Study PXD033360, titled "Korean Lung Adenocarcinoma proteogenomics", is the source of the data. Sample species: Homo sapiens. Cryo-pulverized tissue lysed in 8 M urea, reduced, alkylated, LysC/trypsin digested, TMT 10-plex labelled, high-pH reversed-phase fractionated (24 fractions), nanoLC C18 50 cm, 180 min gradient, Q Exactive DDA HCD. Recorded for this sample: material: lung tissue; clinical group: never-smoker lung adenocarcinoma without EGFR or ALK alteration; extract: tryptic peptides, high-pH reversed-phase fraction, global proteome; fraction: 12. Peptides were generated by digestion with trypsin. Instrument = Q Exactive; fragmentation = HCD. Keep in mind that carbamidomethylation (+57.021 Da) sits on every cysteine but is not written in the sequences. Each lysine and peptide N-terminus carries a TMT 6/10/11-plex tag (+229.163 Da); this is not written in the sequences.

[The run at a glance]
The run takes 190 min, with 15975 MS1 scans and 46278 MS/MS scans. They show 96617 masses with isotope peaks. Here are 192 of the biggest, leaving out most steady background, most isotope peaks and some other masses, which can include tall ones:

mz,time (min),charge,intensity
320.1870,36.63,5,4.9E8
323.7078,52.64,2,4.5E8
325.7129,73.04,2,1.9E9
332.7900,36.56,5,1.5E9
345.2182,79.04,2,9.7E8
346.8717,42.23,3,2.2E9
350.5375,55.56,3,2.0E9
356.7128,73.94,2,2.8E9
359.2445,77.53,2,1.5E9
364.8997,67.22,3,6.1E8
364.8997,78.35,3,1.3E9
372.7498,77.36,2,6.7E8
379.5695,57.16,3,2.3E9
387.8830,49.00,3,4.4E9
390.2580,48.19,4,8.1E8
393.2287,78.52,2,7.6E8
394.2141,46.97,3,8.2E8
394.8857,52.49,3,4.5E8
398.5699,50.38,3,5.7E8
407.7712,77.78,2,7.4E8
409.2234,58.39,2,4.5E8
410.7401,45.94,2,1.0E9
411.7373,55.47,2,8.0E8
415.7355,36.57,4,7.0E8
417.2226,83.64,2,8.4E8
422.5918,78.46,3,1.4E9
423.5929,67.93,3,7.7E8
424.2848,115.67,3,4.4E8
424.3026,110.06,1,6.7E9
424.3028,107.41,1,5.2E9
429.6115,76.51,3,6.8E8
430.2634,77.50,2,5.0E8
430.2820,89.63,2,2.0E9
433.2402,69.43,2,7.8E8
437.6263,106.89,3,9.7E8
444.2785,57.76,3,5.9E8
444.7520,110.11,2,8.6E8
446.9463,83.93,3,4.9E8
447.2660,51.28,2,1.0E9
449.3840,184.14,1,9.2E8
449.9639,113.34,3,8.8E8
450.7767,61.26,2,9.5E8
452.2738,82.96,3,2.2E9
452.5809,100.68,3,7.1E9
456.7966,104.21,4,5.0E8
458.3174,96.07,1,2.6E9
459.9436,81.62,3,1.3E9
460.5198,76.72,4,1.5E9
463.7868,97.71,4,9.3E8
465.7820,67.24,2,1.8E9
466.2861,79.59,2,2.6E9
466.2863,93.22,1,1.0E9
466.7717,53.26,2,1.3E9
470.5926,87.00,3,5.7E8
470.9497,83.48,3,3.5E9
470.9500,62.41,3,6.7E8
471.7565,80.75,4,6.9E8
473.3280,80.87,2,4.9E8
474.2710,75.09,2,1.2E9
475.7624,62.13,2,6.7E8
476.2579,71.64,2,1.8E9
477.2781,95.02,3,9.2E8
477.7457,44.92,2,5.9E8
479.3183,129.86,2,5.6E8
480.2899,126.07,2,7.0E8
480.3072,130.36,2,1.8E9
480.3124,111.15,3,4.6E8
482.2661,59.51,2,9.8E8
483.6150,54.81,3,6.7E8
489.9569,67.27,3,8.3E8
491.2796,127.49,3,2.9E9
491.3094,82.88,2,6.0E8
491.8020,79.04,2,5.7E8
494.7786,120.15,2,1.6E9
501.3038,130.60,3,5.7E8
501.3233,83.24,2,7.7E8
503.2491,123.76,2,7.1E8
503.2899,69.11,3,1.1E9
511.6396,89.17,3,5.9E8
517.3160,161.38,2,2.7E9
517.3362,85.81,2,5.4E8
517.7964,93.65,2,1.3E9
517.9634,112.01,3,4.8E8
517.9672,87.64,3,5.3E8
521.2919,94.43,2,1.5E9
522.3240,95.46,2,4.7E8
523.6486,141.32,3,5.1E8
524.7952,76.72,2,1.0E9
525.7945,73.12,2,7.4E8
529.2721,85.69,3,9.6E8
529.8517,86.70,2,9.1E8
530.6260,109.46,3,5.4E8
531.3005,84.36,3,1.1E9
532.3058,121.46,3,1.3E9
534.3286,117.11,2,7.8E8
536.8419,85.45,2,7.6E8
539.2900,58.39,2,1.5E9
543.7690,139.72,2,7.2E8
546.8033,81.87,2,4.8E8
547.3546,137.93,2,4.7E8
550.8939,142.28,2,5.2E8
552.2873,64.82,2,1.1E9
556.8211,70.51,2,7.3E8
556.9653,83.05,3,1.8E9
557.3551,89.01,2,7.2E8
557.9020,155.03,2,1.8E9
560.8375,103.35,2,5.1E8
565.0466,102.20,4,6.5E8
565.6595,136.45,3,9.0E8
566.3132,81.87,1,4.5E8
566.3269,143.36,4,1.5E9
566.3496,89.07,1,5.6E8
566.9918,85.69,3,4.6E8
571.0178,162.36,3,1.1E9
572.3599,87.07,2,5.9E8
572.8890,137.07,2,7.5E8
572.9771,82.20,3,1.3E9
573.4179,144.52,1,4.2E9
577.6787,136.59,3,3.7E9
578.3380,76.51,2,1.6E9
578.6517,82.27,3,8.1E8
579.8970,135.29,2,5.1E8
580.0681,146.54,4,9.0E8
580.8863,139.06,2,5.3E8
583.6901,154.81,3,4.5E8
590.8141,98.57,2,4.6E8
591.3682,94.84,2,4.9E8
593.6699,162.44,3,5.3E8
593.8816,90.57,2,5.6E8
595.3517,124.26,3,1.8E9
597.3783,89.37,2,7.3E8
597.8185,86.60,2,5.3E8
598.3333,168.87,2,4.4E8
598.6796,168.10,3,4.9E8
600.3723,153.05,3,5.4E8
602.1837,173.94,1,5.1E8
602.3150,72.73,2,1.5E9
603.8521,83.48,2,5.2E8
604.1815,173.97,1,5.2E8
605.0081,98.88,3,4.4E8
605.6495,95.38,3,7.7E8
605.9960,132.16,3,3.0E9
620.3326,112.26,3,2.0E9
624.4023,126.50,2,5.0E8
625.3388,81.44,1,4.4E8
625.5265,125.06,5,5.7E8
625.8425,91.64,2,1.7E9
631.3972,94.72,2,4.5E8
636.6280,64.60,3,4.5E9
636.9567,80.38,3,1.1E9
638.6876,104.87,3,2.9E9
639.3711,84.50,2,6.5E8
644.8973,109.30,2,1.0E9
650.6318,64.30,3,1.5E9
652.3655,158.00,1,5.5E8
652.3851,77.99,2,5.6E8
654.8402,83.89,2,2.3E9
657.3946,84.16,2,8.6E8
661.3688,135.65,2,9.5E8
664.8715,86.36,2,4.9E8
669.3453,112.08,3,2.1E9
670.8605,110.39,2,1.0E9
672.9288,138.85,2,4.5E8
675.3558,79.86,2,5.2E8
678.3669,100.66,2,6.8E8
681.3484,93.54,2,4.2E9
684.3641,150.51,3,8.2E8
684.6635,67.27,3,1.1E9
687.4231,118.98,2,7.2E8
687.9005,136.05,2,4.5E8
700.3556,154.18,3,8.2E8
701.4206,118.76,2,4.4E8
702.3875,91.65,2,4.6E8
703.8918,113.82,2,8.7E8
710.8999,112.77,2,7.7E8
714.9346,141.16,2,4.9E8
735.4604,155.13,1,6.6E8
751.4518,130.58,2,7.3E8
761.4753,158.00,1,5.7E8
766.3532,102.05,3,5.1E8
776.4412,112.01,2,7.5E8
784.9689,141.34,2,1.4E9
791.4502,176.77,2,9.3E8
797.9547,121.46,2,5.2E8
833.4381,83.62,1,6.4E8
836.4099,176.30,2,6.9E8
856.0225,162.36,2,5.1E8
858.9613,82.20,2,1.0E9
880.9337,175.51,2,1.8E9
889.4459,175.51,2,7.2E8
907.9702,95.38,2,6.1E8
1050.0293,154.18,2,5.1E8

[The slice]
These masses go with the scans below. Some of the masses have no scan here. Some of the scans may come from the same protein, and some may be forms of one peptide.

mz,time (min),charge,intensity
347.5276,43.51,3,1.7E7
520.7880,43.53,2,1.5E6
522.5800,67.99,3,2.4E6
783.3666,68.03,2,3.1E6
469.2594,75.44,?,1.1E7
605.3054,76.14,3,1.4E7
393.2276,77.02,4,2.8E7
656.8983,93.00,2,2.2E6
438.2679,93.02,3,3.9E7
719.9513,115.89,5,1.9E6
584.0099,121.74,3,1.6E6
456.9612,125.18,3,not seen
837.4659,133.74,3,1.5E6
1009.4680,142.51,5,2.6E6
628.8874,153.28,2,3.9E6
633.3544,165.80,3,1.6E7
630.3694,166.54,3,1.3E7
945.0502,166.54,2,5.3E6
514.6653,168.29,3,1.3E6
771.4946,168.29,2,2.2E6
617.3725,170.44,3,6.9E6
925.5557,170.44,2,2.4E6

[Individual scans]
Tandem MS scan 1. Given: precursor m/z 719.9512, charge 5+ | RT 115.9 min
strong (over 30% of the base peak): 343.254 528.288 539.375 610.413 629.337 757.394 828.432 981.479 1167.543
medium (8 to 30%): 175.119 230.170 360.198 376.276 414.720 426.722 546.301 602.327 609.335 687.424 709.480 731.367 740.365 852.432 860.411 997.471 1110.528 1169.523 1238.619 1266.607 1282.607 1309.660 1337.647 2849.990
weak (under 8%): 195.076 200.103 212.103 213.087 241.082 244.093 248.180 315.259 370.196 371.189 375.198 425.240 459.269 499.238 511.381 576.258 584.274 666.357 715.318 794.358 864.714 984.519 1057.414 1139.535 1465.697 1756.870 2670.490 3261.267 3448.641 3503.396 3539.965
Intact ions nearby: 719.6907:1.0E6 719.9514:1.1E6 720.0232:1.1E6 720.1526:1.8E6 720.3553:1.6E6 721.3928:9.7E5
Fragment annotation: y1 +R at 175.119; y3 +AE at 375.198; y5 +NL at 602.327; y6 +E at 731.367; y7 +E at 860.411; y8 +H at 997.471; y8++ at 499.238; y10 +GD at 1169.523; y11 +L at 1282.607; b1 +L at 343.254; b3 +PV at 539.375; b4 +A at 610.413; b5 +V at 709.480; y10-H2O++ at 576.258; a1 at 315.259; a3 at 511.381; tag ion at 230.170
Matches:
1. LPVAVNEQTGNGERDEM[Oxidation]DLLGDHEENLAER: 90%

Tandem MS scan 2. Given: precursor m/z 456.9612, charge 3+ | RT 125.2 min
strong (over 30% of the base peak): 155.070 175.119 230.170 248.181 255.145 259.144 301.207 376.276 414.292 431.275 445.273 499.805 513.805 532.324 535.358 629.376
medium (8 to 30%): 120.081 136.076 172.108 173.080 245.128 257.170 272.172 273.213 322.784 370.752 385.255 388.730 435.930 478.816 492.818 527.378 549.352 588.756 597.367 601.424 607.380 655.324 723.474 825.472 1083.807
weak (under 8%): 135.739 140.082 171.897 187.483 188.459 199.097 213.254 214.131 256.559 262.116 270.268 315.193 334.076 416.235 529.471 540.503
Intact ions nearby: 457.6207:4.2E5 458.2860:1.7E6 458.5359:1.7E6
Fragment annotation: y1 +R at 175.119; y2 +P at 272.172; y3 +L at 385.255; y4 +F at 532.324; y5 +P at 629.376; y5++ at 315.193; b1 +A at 301.207; b2 +L at 414.292; b3 +L at 527.378; b5++ +GR at 370.752; b7++ +PF at 492.818; b8++ +L at 549.352; y2-NH3 at 255.145; y7-NH3 at 825.472; b5-NH3 at 723.474; a1 at 273.213; imm(F) at 120.081; tag ion at 230.170
Matches:
1. ALLGRPFLPR: 99%

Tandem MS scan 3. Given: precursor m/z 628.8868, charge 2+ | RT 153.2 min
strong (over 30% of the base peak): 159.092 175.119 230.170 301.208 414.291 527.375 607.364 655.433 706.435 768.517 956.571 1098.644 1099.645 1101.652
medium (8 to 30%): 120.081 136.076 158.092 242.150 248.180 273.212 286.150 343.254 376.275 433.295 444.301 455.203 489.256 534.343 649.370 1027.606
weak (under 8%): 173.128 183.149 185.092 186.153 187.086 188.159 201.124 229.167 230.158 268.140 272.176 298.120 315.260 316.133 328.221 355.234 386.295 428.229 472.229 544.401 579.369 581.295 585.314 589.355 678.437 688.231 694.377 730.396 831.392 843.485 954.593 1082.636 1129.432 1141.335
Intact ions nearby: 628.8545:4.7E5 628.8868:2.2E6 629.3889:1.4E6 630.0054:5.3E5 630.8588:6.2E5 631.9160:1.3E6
Fragment annotation: y1 +R at 175.119; y3 +WQ at 489.256; y5 +QL at 730.396; y6 +L at 843.485; y7 +L at 956.571; b1 +A at 301.208; b2 +L at 414.291; b3 +L at 527.375; b4 +Q at 655.433; b5 +L at 768.517; b6 +W at 954.593; y1-NH3 at 158.092; y2-NH3 at 286.150; y3-NH3 at 472.229; y4-NH3 at 585.314; a1 at 273.212; a2 at 386.295; int. LQ at 242.150; int. LLQ at 355.234; int. QLW at 428.229; imm(W) at 159.092; tag ion at 230.170
Matches:
1. ALLQLWQR: 99%

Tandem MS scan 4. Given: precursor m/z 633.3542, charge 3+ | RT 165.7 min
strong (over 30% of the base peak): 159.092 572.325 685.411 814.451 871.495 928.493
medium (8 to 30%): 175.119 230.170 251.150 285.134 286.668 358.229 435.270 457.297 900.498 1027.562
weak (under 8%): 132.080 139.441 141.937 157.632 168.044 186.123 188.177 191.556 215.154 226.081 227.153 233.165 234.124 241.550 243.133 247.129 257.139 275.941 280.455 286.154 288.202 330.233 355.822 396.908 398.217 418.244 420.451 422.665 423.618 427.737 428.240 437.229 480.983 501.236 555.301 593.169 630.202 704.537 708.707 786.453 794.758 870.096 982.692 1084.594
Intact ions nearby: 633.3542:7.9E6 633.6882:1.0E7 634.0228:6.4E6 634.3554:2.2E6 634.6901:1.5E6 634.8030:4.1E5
Fragment annotation: y1 +R at 175.119; y2 +I at 288.202; y3 +F at 435.270; y4++ +H at 286.668; y6 +WL at 871.495; y8 +NV at 1084.594; b1 +Q at 358.229; b2 +V at 457.297; b3 +D at 572.325; b4 +L at 685.411; b5 +E at 814.451; b6 +N at 928.493; b7 +V at 1027.562; y3-NH3 at 418.244; y6-NH3++ at 427.737; b3-NH3 at 555.301; a1 at 330.233; a5 at 786.453; a6 at 900.498; int. LE at 243.133; int. LH at 251.150; int. HF-CO at 257.139; int. HF at 285.134; int. VW at 286.154; int. LHF at 398.217; int. WLH at 437.229; imm(W) at 159.092; tag ion at 230.170
Matches:
1. QVDLENVWLHFIR: 99%

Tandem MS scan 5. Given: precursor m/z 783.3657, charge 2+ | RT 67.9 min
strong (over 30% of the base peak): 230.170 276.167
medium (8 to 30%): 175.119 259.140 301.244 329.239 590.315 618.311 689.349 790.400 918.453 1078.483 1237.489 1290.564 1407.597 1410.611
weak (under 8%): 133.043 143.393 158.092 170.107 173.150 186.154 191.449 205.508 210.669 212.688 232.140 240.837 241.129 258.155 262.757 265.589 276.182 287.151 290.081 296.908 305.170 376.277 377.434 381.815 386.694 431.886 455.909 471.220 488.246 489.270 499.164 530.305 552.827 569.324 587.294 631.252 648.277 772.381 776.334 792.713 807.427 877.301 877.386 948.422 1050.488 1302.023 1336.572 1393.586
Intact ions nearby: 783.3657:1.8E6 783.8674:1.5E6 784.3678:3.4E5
Fragment annotation: y1 +R at 175.119; y2 +T at 276.167; y4 +PD at 488.246; y5 +C at 648.277; y6 +Q at 776.334; y7 +T at 877.386; y8 +A at 948.422; y10 +CE at 1237.489; b1 +V at 329.239; b2 +C at 489.270; b3 +E at 618.311; b4 +A at 689.349; b5 +T at 790.400; b6 +Q at 918.453; b7 +C at 1078.483; b9 +PD at 1290.564; y1-NH3 at 158.092; y2-H2O at 258.155; y2-NH3 at 259.140; y4-NH3 at 471.220; y5-NH3 at 631.252; b5-H2O at 772.381; a1 at 301.244; a3 at 590.315; a7 at 1050.488; int. CE at 290.081; imm(C(cam)) at 133.043; tag ion at 230.170
Matches:
1. VCEATQCPDTR: 99%

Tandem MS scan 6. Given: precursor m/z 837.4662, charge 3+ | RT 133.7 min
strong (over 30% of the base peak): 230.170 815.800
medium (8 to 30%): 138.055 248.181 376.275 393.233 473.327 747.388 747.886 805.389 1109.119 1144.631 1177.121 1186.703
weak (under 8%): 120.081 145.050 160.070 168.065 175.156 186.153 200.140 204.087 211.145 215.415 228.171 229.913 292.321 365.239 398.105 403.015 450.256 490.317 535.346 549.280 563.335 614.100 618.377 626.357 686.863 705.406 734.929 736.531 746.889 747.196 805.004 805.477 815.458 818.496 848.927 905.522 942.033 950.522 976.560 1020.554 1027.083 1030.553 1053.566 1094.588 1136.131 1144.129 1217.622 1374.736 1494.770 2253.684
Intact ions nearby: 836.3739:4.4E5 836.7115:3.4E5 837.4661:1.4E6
Fragment annotation: y1 +K at 376.275; y4 +GGQ at 618.377; y5 +S at 705.406; y6 +L at 818.496; y7 +S at 905.522; y8 +A at 976.560; y10 +PL at 1186.703; b1 +Y at 393.233; b2 +G at 450.256; b3 +I at 563.335; b8 at 1020.554; a1 at 365.239; a3 at 535.346; prec-CH4SO+++ at 815.800; tag ion at 230.170
Matches:
1. YGISGELAM[Oxidation]RPLASLSGGQK selected as M+1: 98%

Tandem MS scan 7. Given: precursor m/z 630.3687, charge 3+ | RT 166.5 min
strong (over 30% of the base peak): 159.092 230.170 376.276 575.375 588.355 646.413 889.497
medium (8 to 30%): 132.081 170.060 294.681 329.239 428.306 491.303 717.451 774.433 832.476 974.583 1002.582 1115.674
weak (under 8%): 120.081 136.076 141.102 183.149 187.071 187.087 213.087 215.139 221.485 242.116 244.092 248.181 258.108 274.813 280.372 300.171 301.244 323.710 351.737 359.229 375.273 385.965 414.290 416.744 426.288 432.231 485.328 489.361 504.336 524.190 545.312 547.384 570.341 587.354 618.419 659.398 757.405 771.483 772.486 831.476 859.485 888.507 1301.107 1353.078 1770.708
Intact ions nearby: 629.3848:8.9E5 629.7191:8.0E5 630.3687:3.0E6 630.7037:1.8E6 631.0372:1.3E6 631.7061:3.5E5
Fragment annotation: y1 +K at 376.276; y2 +D at 491.303; y3 +P at 588.355; y3++ at 294.681; y4 +W at 774.433; b1 +V at 329.239; b2 +V at 428.306; b3 +F at 575.375; b4 +A at 646.413; b5 +A at 717.451; b6 +D at 832.476; b7 +G at 889.497; b8 +I at 1002.582; b9 +L at 1115.674; y3-H2O at 570.341; y4-NH3 at 757.405; a1 at 301.244; a3 at 547.384; a4 at 618.419; a8 at 974.583; int. AD at 187.071; int. PD at 213.087; int. ADG at 244.092; int. AAD at 258.108; int. LW at 300.171; imm(F) at 120.081; imm(W) at 159.092; tag ion at 230.170
Matches:
1. VVFAADGILWPDK: 99%

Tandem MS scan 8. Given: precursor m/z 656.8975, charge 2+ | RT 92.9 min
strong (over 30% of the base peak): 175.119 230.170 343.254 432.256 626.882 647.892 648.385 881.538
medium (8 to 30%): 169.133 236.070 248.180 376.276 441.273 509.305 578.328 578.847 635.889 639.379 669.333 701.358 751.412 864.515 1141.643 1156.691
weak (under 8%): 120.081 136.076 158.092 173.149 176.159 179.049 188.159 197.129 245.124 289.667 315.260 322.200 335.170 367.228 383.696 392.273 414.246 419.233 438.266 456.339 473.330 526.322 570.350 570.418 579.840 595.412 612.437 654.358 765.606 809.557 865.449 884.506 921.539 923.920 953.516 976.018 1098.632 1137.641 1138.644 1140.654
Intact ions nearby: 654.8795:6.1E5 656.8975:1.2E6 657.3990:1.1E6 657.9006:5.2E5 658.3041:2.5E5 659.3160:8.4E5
Fragment annotation: y1 +R at 175.119; y4 +GLS at 432.256; y7 +GPD at 701.358; b1 +I at 343.254; b2 +L at 456.339; b3 +R at 612.437; b6 +GPD at 881.538; b6++ at 441.273; b8++ +GL at 526.322; y1-NH3 at 158.092; y2-NH3 at 245.124; y4-H2O at 414.246; y9-NH3 at 953.516; b3-NH3 at 595.412; b6-NH3 at 864.515; b7-NH3 at 921.539; a1 at 315.260; prec-H2O++ at 647.892; prec-NH3++ at 648.385; tag ion at 230.170
Matches:
1. ILRGPDGLSR: 98%

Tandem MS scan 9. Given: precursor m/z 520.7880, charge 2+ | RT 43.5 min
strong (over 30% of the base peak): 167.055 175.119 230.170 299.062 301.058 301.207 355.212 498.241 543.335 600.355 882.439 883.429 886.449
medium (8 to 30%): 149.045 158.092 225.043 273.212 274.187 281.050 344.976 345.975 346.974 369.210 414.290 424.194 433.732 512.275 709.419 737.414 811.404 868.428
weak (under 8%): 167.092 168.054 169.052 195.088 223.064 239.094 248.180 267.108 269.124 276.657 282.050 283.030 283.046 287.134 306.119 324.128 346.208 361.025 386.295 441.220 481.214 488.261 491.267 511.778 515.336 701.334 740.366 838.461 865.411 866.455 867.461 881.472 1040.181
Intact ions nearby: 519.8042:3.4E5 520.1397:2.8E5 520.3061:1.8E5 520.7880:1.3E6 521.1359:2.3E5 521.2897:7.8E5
Fragment annotation: y1 +R at 175.119; y3 +HE at 441.220; y4 +G at 498.241; y6 +LE at 740.366; b1 +A at 301.207; b2 +L at 414.290; b3 +E at 543.335; b4 +G at 600.355; b5 +H at 737.414; b5++ at 369.210; b6 +E at 866.455; b6++ at 433.732; y1-NH3 at 158.092; y2-NH3 at 287.134; y3-NH3 at 424.194; y4-NH3 at 481.214; a1 at 273.212; a2 at 386.295; a3 at 515.336; a5 at 709.419; a6 at 838.461; prec-H2O++ at 511.778; prec-NH3++ at 512.275; int. GH-CO at 167.092; int. GH at 195.088; int. HE at 267.108; int. EGH-H2O at 306.119; int. EGH at 324.128; tag ion at 230.170; b6 isotope at 867.461
Matches:
1. ALEGHER: 99%

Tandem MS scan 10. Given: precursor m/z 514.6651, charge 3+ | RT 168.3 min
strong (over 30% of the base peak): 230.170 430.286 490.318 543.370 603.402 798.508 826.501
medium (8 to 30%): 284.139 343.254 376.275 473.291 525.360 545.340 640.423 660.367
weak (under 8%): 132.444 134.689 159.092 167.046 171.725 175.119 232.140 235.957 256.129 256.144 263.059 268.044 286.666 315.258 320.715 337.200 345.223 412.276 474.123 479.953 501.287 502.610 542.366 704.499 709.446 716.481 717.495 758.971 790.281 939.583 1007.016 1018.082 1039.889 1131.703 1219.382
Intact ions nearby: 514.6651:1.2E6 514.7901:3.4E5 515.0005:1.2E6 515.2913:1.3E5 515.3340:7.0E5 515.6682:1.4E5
Fragment annotation: y1 +K at 376.275; y2 +N at 490.318; y3 +L at 603.402; y4 +L at 716.481; b1 +L at 343.254; b2 +S at 430.286; b3 +L at 543.370; b4 +P at 640.423; b5 +W at 826.501; b6 +L at 939.583; y2-NH3 at 473.291; b2-H2O at 412.276; b3-H2O at 525.360; a1 at 315.258; a5 at 798.508; int. PW-CO at 256.144; int. PW at 284.139; imm(W) at 159.092; tag ion at 230.170
Matches:
1. LSLPWLLNK: 99%

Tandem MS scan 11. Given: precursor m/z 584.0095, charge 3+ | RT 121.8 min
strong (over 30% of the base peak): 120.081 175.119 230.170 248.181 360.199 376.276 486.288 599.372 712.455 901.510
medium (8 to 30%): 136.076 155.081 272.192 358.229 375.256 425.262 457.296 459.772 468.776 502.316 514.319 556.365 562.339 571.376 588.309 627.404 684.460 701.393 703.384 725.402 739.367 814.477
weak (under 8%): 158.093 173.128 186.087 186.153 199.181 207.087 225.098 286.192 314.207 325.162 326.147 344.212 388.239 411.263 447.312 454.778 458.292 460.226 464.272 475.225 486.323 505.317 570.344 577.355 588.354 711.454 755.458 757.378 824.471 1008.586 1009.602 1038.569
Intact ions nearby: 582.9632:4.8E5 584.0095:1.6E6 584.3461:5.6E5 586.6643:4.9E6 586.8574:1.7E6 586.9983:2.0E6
Fragment annotation: y1 +R at 175.119; y3 +GQ at 360.199; y4 +D at 475.225; y5 +I at 588.309; y6 +I at 701.393; y7 +I at 814.477; y8 +S at 901.510; y9 +H at 1038.569; b1 +Q at 358.229; b2 +Q at 486.288; b3 +I at 599.372; b4 +L at 712.455; b5++ +H at 425.262; b6++ +S at 468.776; y1-NH3 at 158.093; b6-H2O++ at 459.772; a2 at 458.292; a3 at 571.376; a4 at 684.460; int. GQ at 186.087; int. HS-H2O at 207.087; int. HS at 225.098; int. SII at 314.207; tag ion at 230.170
Matches:
1. QQILHSIIIDGQR: 99%

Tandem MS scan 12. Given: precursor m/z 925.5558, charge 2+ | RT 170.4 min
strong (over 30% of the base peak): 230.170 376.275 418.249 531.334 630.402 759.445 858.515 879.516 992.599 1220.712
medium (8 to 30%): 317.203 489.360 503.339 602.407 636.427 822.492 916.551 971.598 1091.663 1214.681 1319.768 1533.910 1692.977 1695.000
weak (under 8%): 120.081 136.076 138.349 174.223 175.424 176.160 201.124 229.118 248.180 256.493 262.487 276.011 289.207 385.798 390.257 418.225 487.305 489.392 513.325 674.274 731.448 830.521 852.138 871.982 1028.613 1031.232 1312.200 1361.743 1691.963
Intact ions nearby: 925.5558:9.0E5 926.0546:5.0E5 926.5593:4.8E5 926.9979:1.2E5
Fragment annotation: y1 +K at 376.275; y2 +L at 489.360; y3 +F at 636.427; y5 +GE at 822.492; y6 +G at 879.516; y7 +L at 992.599; y8 +V at 1091.663; y9 +E at 1220.712; y10 +V at 1319.768; y12 +TL at 1533.910; b1 +S at 317.203; b2 +T at 418.249; b3 +L at 531.334; b4 +V at 630.402; b5 +E at 759.445; b6 +V at 858.515; b7 +L at 971.598; b8 +G at 1028.613; b10 +GE at 1214.681; b11 +F at 1361.743; b3-H2O at 513.325; a1 at 289.207; a2 at 390.257; a3 at 503.339; a4 at 602.407; a5 at 731.448; a6 at 830.521; prec-H2O++ at 916.551; int. VE-CO at 201.124; int. VE at 229.118; imm(F) at 120.081; tag ion at 230.170
Matches:
1. STLVEVLGGEFLK: 99%

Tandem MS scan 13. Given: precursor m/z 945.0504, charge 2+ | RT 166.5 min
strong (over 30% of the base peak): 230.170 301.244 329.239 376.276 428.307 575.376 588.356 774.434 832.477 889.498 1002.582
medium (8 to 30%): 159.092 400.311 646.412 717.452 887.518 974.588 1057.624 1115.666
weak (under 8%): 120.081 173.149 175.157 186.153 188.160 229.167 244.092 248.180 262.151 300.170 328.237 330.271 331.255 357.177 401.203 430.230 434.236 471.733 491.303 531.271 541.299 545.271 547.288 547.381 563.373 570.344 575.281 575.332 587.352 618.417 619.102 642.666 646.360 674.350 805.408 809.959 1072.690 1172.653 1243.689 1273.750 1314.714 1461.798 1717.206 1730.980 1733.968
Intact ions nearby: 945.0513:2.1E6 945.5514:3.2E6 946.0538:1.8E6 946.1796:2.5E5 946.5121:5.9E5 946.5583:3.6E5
The same neutral mass as scan 7, in a different charge state and at about the same time. Shared peaks include that scan's b6, b7, b8, b9, y1, y2, y3 and y4.
Fragment annotation: y1 +K at 376.276; y2 +D at 491.303; y3 +P at 588.356; y4 +W at 774.434; y5 +L at 887.518; y7 +GI at 1057.624; y8 +D at 1172.653; y9 +A at 1243.689; y10 +A at 1314.714; y11 +F at 1461.798; b1 +V at 329.239; b2 +V at 428.307; b3 +F at 575.376; b4 +A at 646.412; b5 +A at 717.452; b6 +D at 832.477; b7 +G at 889.498; b8 +I at 1002.582; b9 +L at 1115.666; y3-H2O at 570.344; a1 at 301.244; a2 at 400.311; a3 at 547.381; a4 at 618.417; a8 at 974.588; int. ADG at 244.092; int. LW at 300.170; int. ADGI at 357.177; imm(F) at 120.081; imm(W) at 159.092; tag ion at 230.170
Matches:
1. VVFAADGILWPDK: 99%

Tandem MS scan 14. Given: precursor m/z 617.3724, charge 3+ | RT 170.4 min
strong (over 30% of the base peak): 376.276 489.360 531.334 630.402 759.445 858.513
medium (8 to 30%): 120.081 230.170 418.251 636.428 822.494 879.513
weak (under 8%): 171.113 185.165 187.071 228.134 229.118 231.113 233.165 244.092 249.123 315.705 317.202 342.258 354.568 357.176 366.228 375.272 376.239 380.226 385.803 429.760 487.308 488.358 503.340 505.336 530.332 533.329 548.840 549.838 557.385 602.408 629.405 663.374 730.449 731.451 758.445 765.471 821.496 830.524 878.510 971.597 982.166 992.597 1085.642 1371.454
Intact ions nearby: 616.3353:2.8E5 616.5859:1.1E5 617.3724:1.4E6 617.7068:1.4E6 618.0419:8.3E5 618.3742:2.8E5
Same neutral mass as scan 12, at another charge and at about the same time. Shared peaks include scan 12's b6, b7, y1, y2, y3, y5, y6 and y7.
Fragment annotation: y1 +K at 376.276; y2 +L at 489.360; y3 +F at 636.428; y4 +E at 765.471; y5 +G at 822.494; y6 +G at 879.513; y7 +L at 992.597; b1 +S at 317.202; b2 +T at 418.251; b3 +L at 531.334; b4 +V at 630.402; b5 +E at 759.445; b6 +V at 858.513; b7 +L at 971.597; b9 +GG at 1085.642; y12-H2O++ at 758.445; a3 at 503.340; a4 at 602.408; a5 at 731.451; a6 at 830.524; int. LG at 171.113; int. GE at 187.071; int. LGG at 228.134; int. VE at 229.118; int. GGE at 244.092; int. LGGE at 357.176; imm(F) at 120.081; tag ion at 230.170
Matches:
1. STLVEVLGGEFLK: 99%

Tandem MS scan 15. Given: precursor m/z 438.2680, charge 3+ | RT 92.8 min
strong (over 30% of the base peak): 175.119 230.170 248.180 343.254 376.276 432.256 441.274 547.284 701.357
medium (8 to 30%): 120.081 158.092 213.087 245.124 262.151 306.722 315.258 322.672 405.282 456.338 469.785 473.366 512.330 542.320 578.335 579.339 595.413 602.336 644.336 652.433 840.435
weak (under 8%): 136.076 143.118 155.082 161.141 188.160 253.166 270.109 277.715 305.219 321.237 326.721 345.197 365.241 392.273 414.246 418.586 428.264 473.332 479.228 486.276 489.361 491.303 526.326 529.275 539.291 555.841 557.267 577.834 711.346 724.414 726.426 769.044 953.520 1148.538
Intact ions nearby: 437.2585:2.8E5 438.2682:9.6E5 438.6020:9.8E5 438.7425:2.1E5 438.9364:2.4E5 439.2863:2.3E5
The same neutral mass as scan 8, at another charge and at about the same time. Recurring here: that scan's b1, b2, b6++, b8++, y1, y4 and y7.
Fragment annotation: y1 +R at 175.119; y2 +S at 262.151; y4 +GL at 432.256; y5 +D at 547.284; y6 +P at 644.336; y6++ at 322.672; y7 +G at 701.357; b1 +I at 343.254; b2 +L at 456.338; b3++ +R at 306.722; b6++ +GPD at 441.274; b7++ +G at 469.785; b8++ +L at 526.326; y1-NH3 at 158.092; y2-NH3 at 245.124; y4-H2O at 414.246; y5-H2O at 529.275; y8-NH3 at 840.435; y9-NH3 at 953.520; b3-NH3 at 595.413; b4-NH3 at 652.433; b4-NH3++ at 326.721; a1 at 315.258; int. GP at 155.082; int. PD at 213.087; int. GPD at 270.109; tag ion at 230.170
Matches:
1. ILRGPDGLSR: 99%

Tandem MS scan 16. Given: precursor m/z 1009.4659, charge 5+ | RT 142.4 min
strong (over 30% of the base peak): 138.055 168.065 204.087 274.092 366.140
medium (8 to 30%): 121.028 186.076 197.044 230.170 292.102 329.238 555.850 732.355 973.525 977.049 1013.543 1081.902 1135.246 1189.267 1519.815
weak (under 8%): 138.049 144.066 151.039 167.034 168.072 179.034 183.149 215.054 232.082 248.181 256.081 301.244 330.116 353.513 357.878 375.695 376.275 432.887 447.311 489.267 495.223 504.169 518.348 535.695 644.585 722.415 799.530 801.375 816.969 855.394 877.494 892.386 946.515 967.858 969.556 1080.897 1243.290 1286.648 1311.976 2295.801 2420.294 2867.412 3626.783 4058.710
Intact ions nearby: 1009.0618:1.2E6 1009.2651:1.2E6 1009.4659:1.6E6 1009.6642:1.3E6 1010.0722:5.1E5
Fragment annotation: y1 +K at 376.275; y2 +A at 447.311; y3 +A at 518.348; y8++ at 555.850; b1 +V at 329.238; b2 +C at 489.267; b4 +QD at 732.355; b5 +C at 892.386; b9 at 1286.648; a1 at 301.244; ox HexNAc fragment at 138.055; ox HexNAc fragment at 144.066; ox HexNAc-2H2O at 168.065; ox HexNAc-H2O at 186.076; ox HexNAc at 204.087; ox NeuAc-H2O at 274.092; ox NeuAc at 292.102; ox HexHexNAc at 366.140; Y1+++ at 1013.543; Y3+++ at 1135.246; Y4+++ at 1189.267; Y5+++ at 1243.290; Y1++ at 1519.815; tag ion at 230.170
Matches:
1. VCQDCPLLAPLNDTRVVHAAK, glycosylated (about 2206 Da of glycan, composition uncertain), taking the precursor as the M+2 isotope peak: 90%

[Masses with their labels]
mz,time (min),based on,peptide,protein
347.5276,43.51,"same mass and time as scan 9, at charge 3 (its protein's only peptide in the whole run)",ALEGHER,SYVN1 (rests on one peptide)
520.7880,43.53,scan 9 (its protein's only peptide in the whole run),ALEGHER,SYVN1 (rests on one peptide)
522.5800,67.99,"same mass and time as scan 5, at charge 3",VCEATQCPDTR,KPNB1
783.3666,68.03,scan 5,VCEATQCPDTR,KPNB1
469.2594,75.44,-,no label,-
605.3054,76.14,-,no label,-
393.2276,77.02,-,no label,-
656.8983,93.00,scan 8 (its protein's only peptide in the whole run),ILRGPDGLSR,CELF1 (or a close relative) (rests on one peptide)
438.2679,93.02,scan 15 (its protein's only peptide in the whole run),ILRGPDGLSR,CELF1 (or a close relative) (rests on one peptide)
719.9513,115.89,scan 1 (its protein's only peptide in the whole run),LPVAVNEQTGNGERDEM[Oxidation]DLLGDHEENLAER,PATL1 (rests on one peptide)
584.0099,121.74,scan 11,QQILHSIIIDGQR,SYNE1
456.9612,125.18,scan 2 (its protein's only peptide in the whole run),ALLGRPFLPR,PRICKLE3 (rests on one peptide)
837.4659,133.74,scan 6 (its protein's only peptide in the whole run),YGISGELAM[Oxidation]RPLASLSGGQK selected as M+1,ABCF3 (rests on one peptide)
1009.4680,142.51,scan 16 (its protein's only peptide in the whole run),"VCQDCPLLAPLNDTRVVHAAK carrying about 2206 Da of N-glycan of unsettled composition, taking the precursor as the M+2 isotope peak",AHSG (rests on one peptide)
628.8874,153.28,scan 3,ALLQLWQR,SYNE1
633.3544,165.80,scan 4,QVDLENVWLHFIR,PLOD2
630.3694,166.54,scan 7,VVFAADGILWPDK,PLOD2
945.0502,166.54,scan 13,VVFAADGILWPDK,PLOD2
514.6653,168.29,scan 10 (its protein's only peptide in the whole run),LSLPWLLNK,PLXNA1 (rests on one peptide)
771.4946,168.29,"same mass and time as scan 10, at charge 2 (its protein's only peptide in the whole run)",LSLPWLLNK,PLXNA1 (rests on one peptide)
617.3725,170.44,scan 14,STLVEVLGGEFLK,KPNB1
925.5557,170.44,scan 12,STLVEVLGGEFLK,KPNB1

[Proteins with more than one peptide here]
- Scans 3 and 11: 2 peptides of Nesprin-1 (SYNE1, Q8NF91). These scans cover residues 7236-7243 and 7508-7520 of its 8797 residues.
- Scans 4, 7 and 13: 2 peptides of Procollagen-lysine,2-oxoglutarate 5-dioxygenase 2 (PLOD2, O00469). These scans cover residues 136-148 and 615-627 of its 737 residues.
- Scans 5, 12 and 14: 2 peptides of Importin subunit beta-1 (KPNB1, Q14974). These scans cover residues 222-232 and 633-645 of its 876 residues.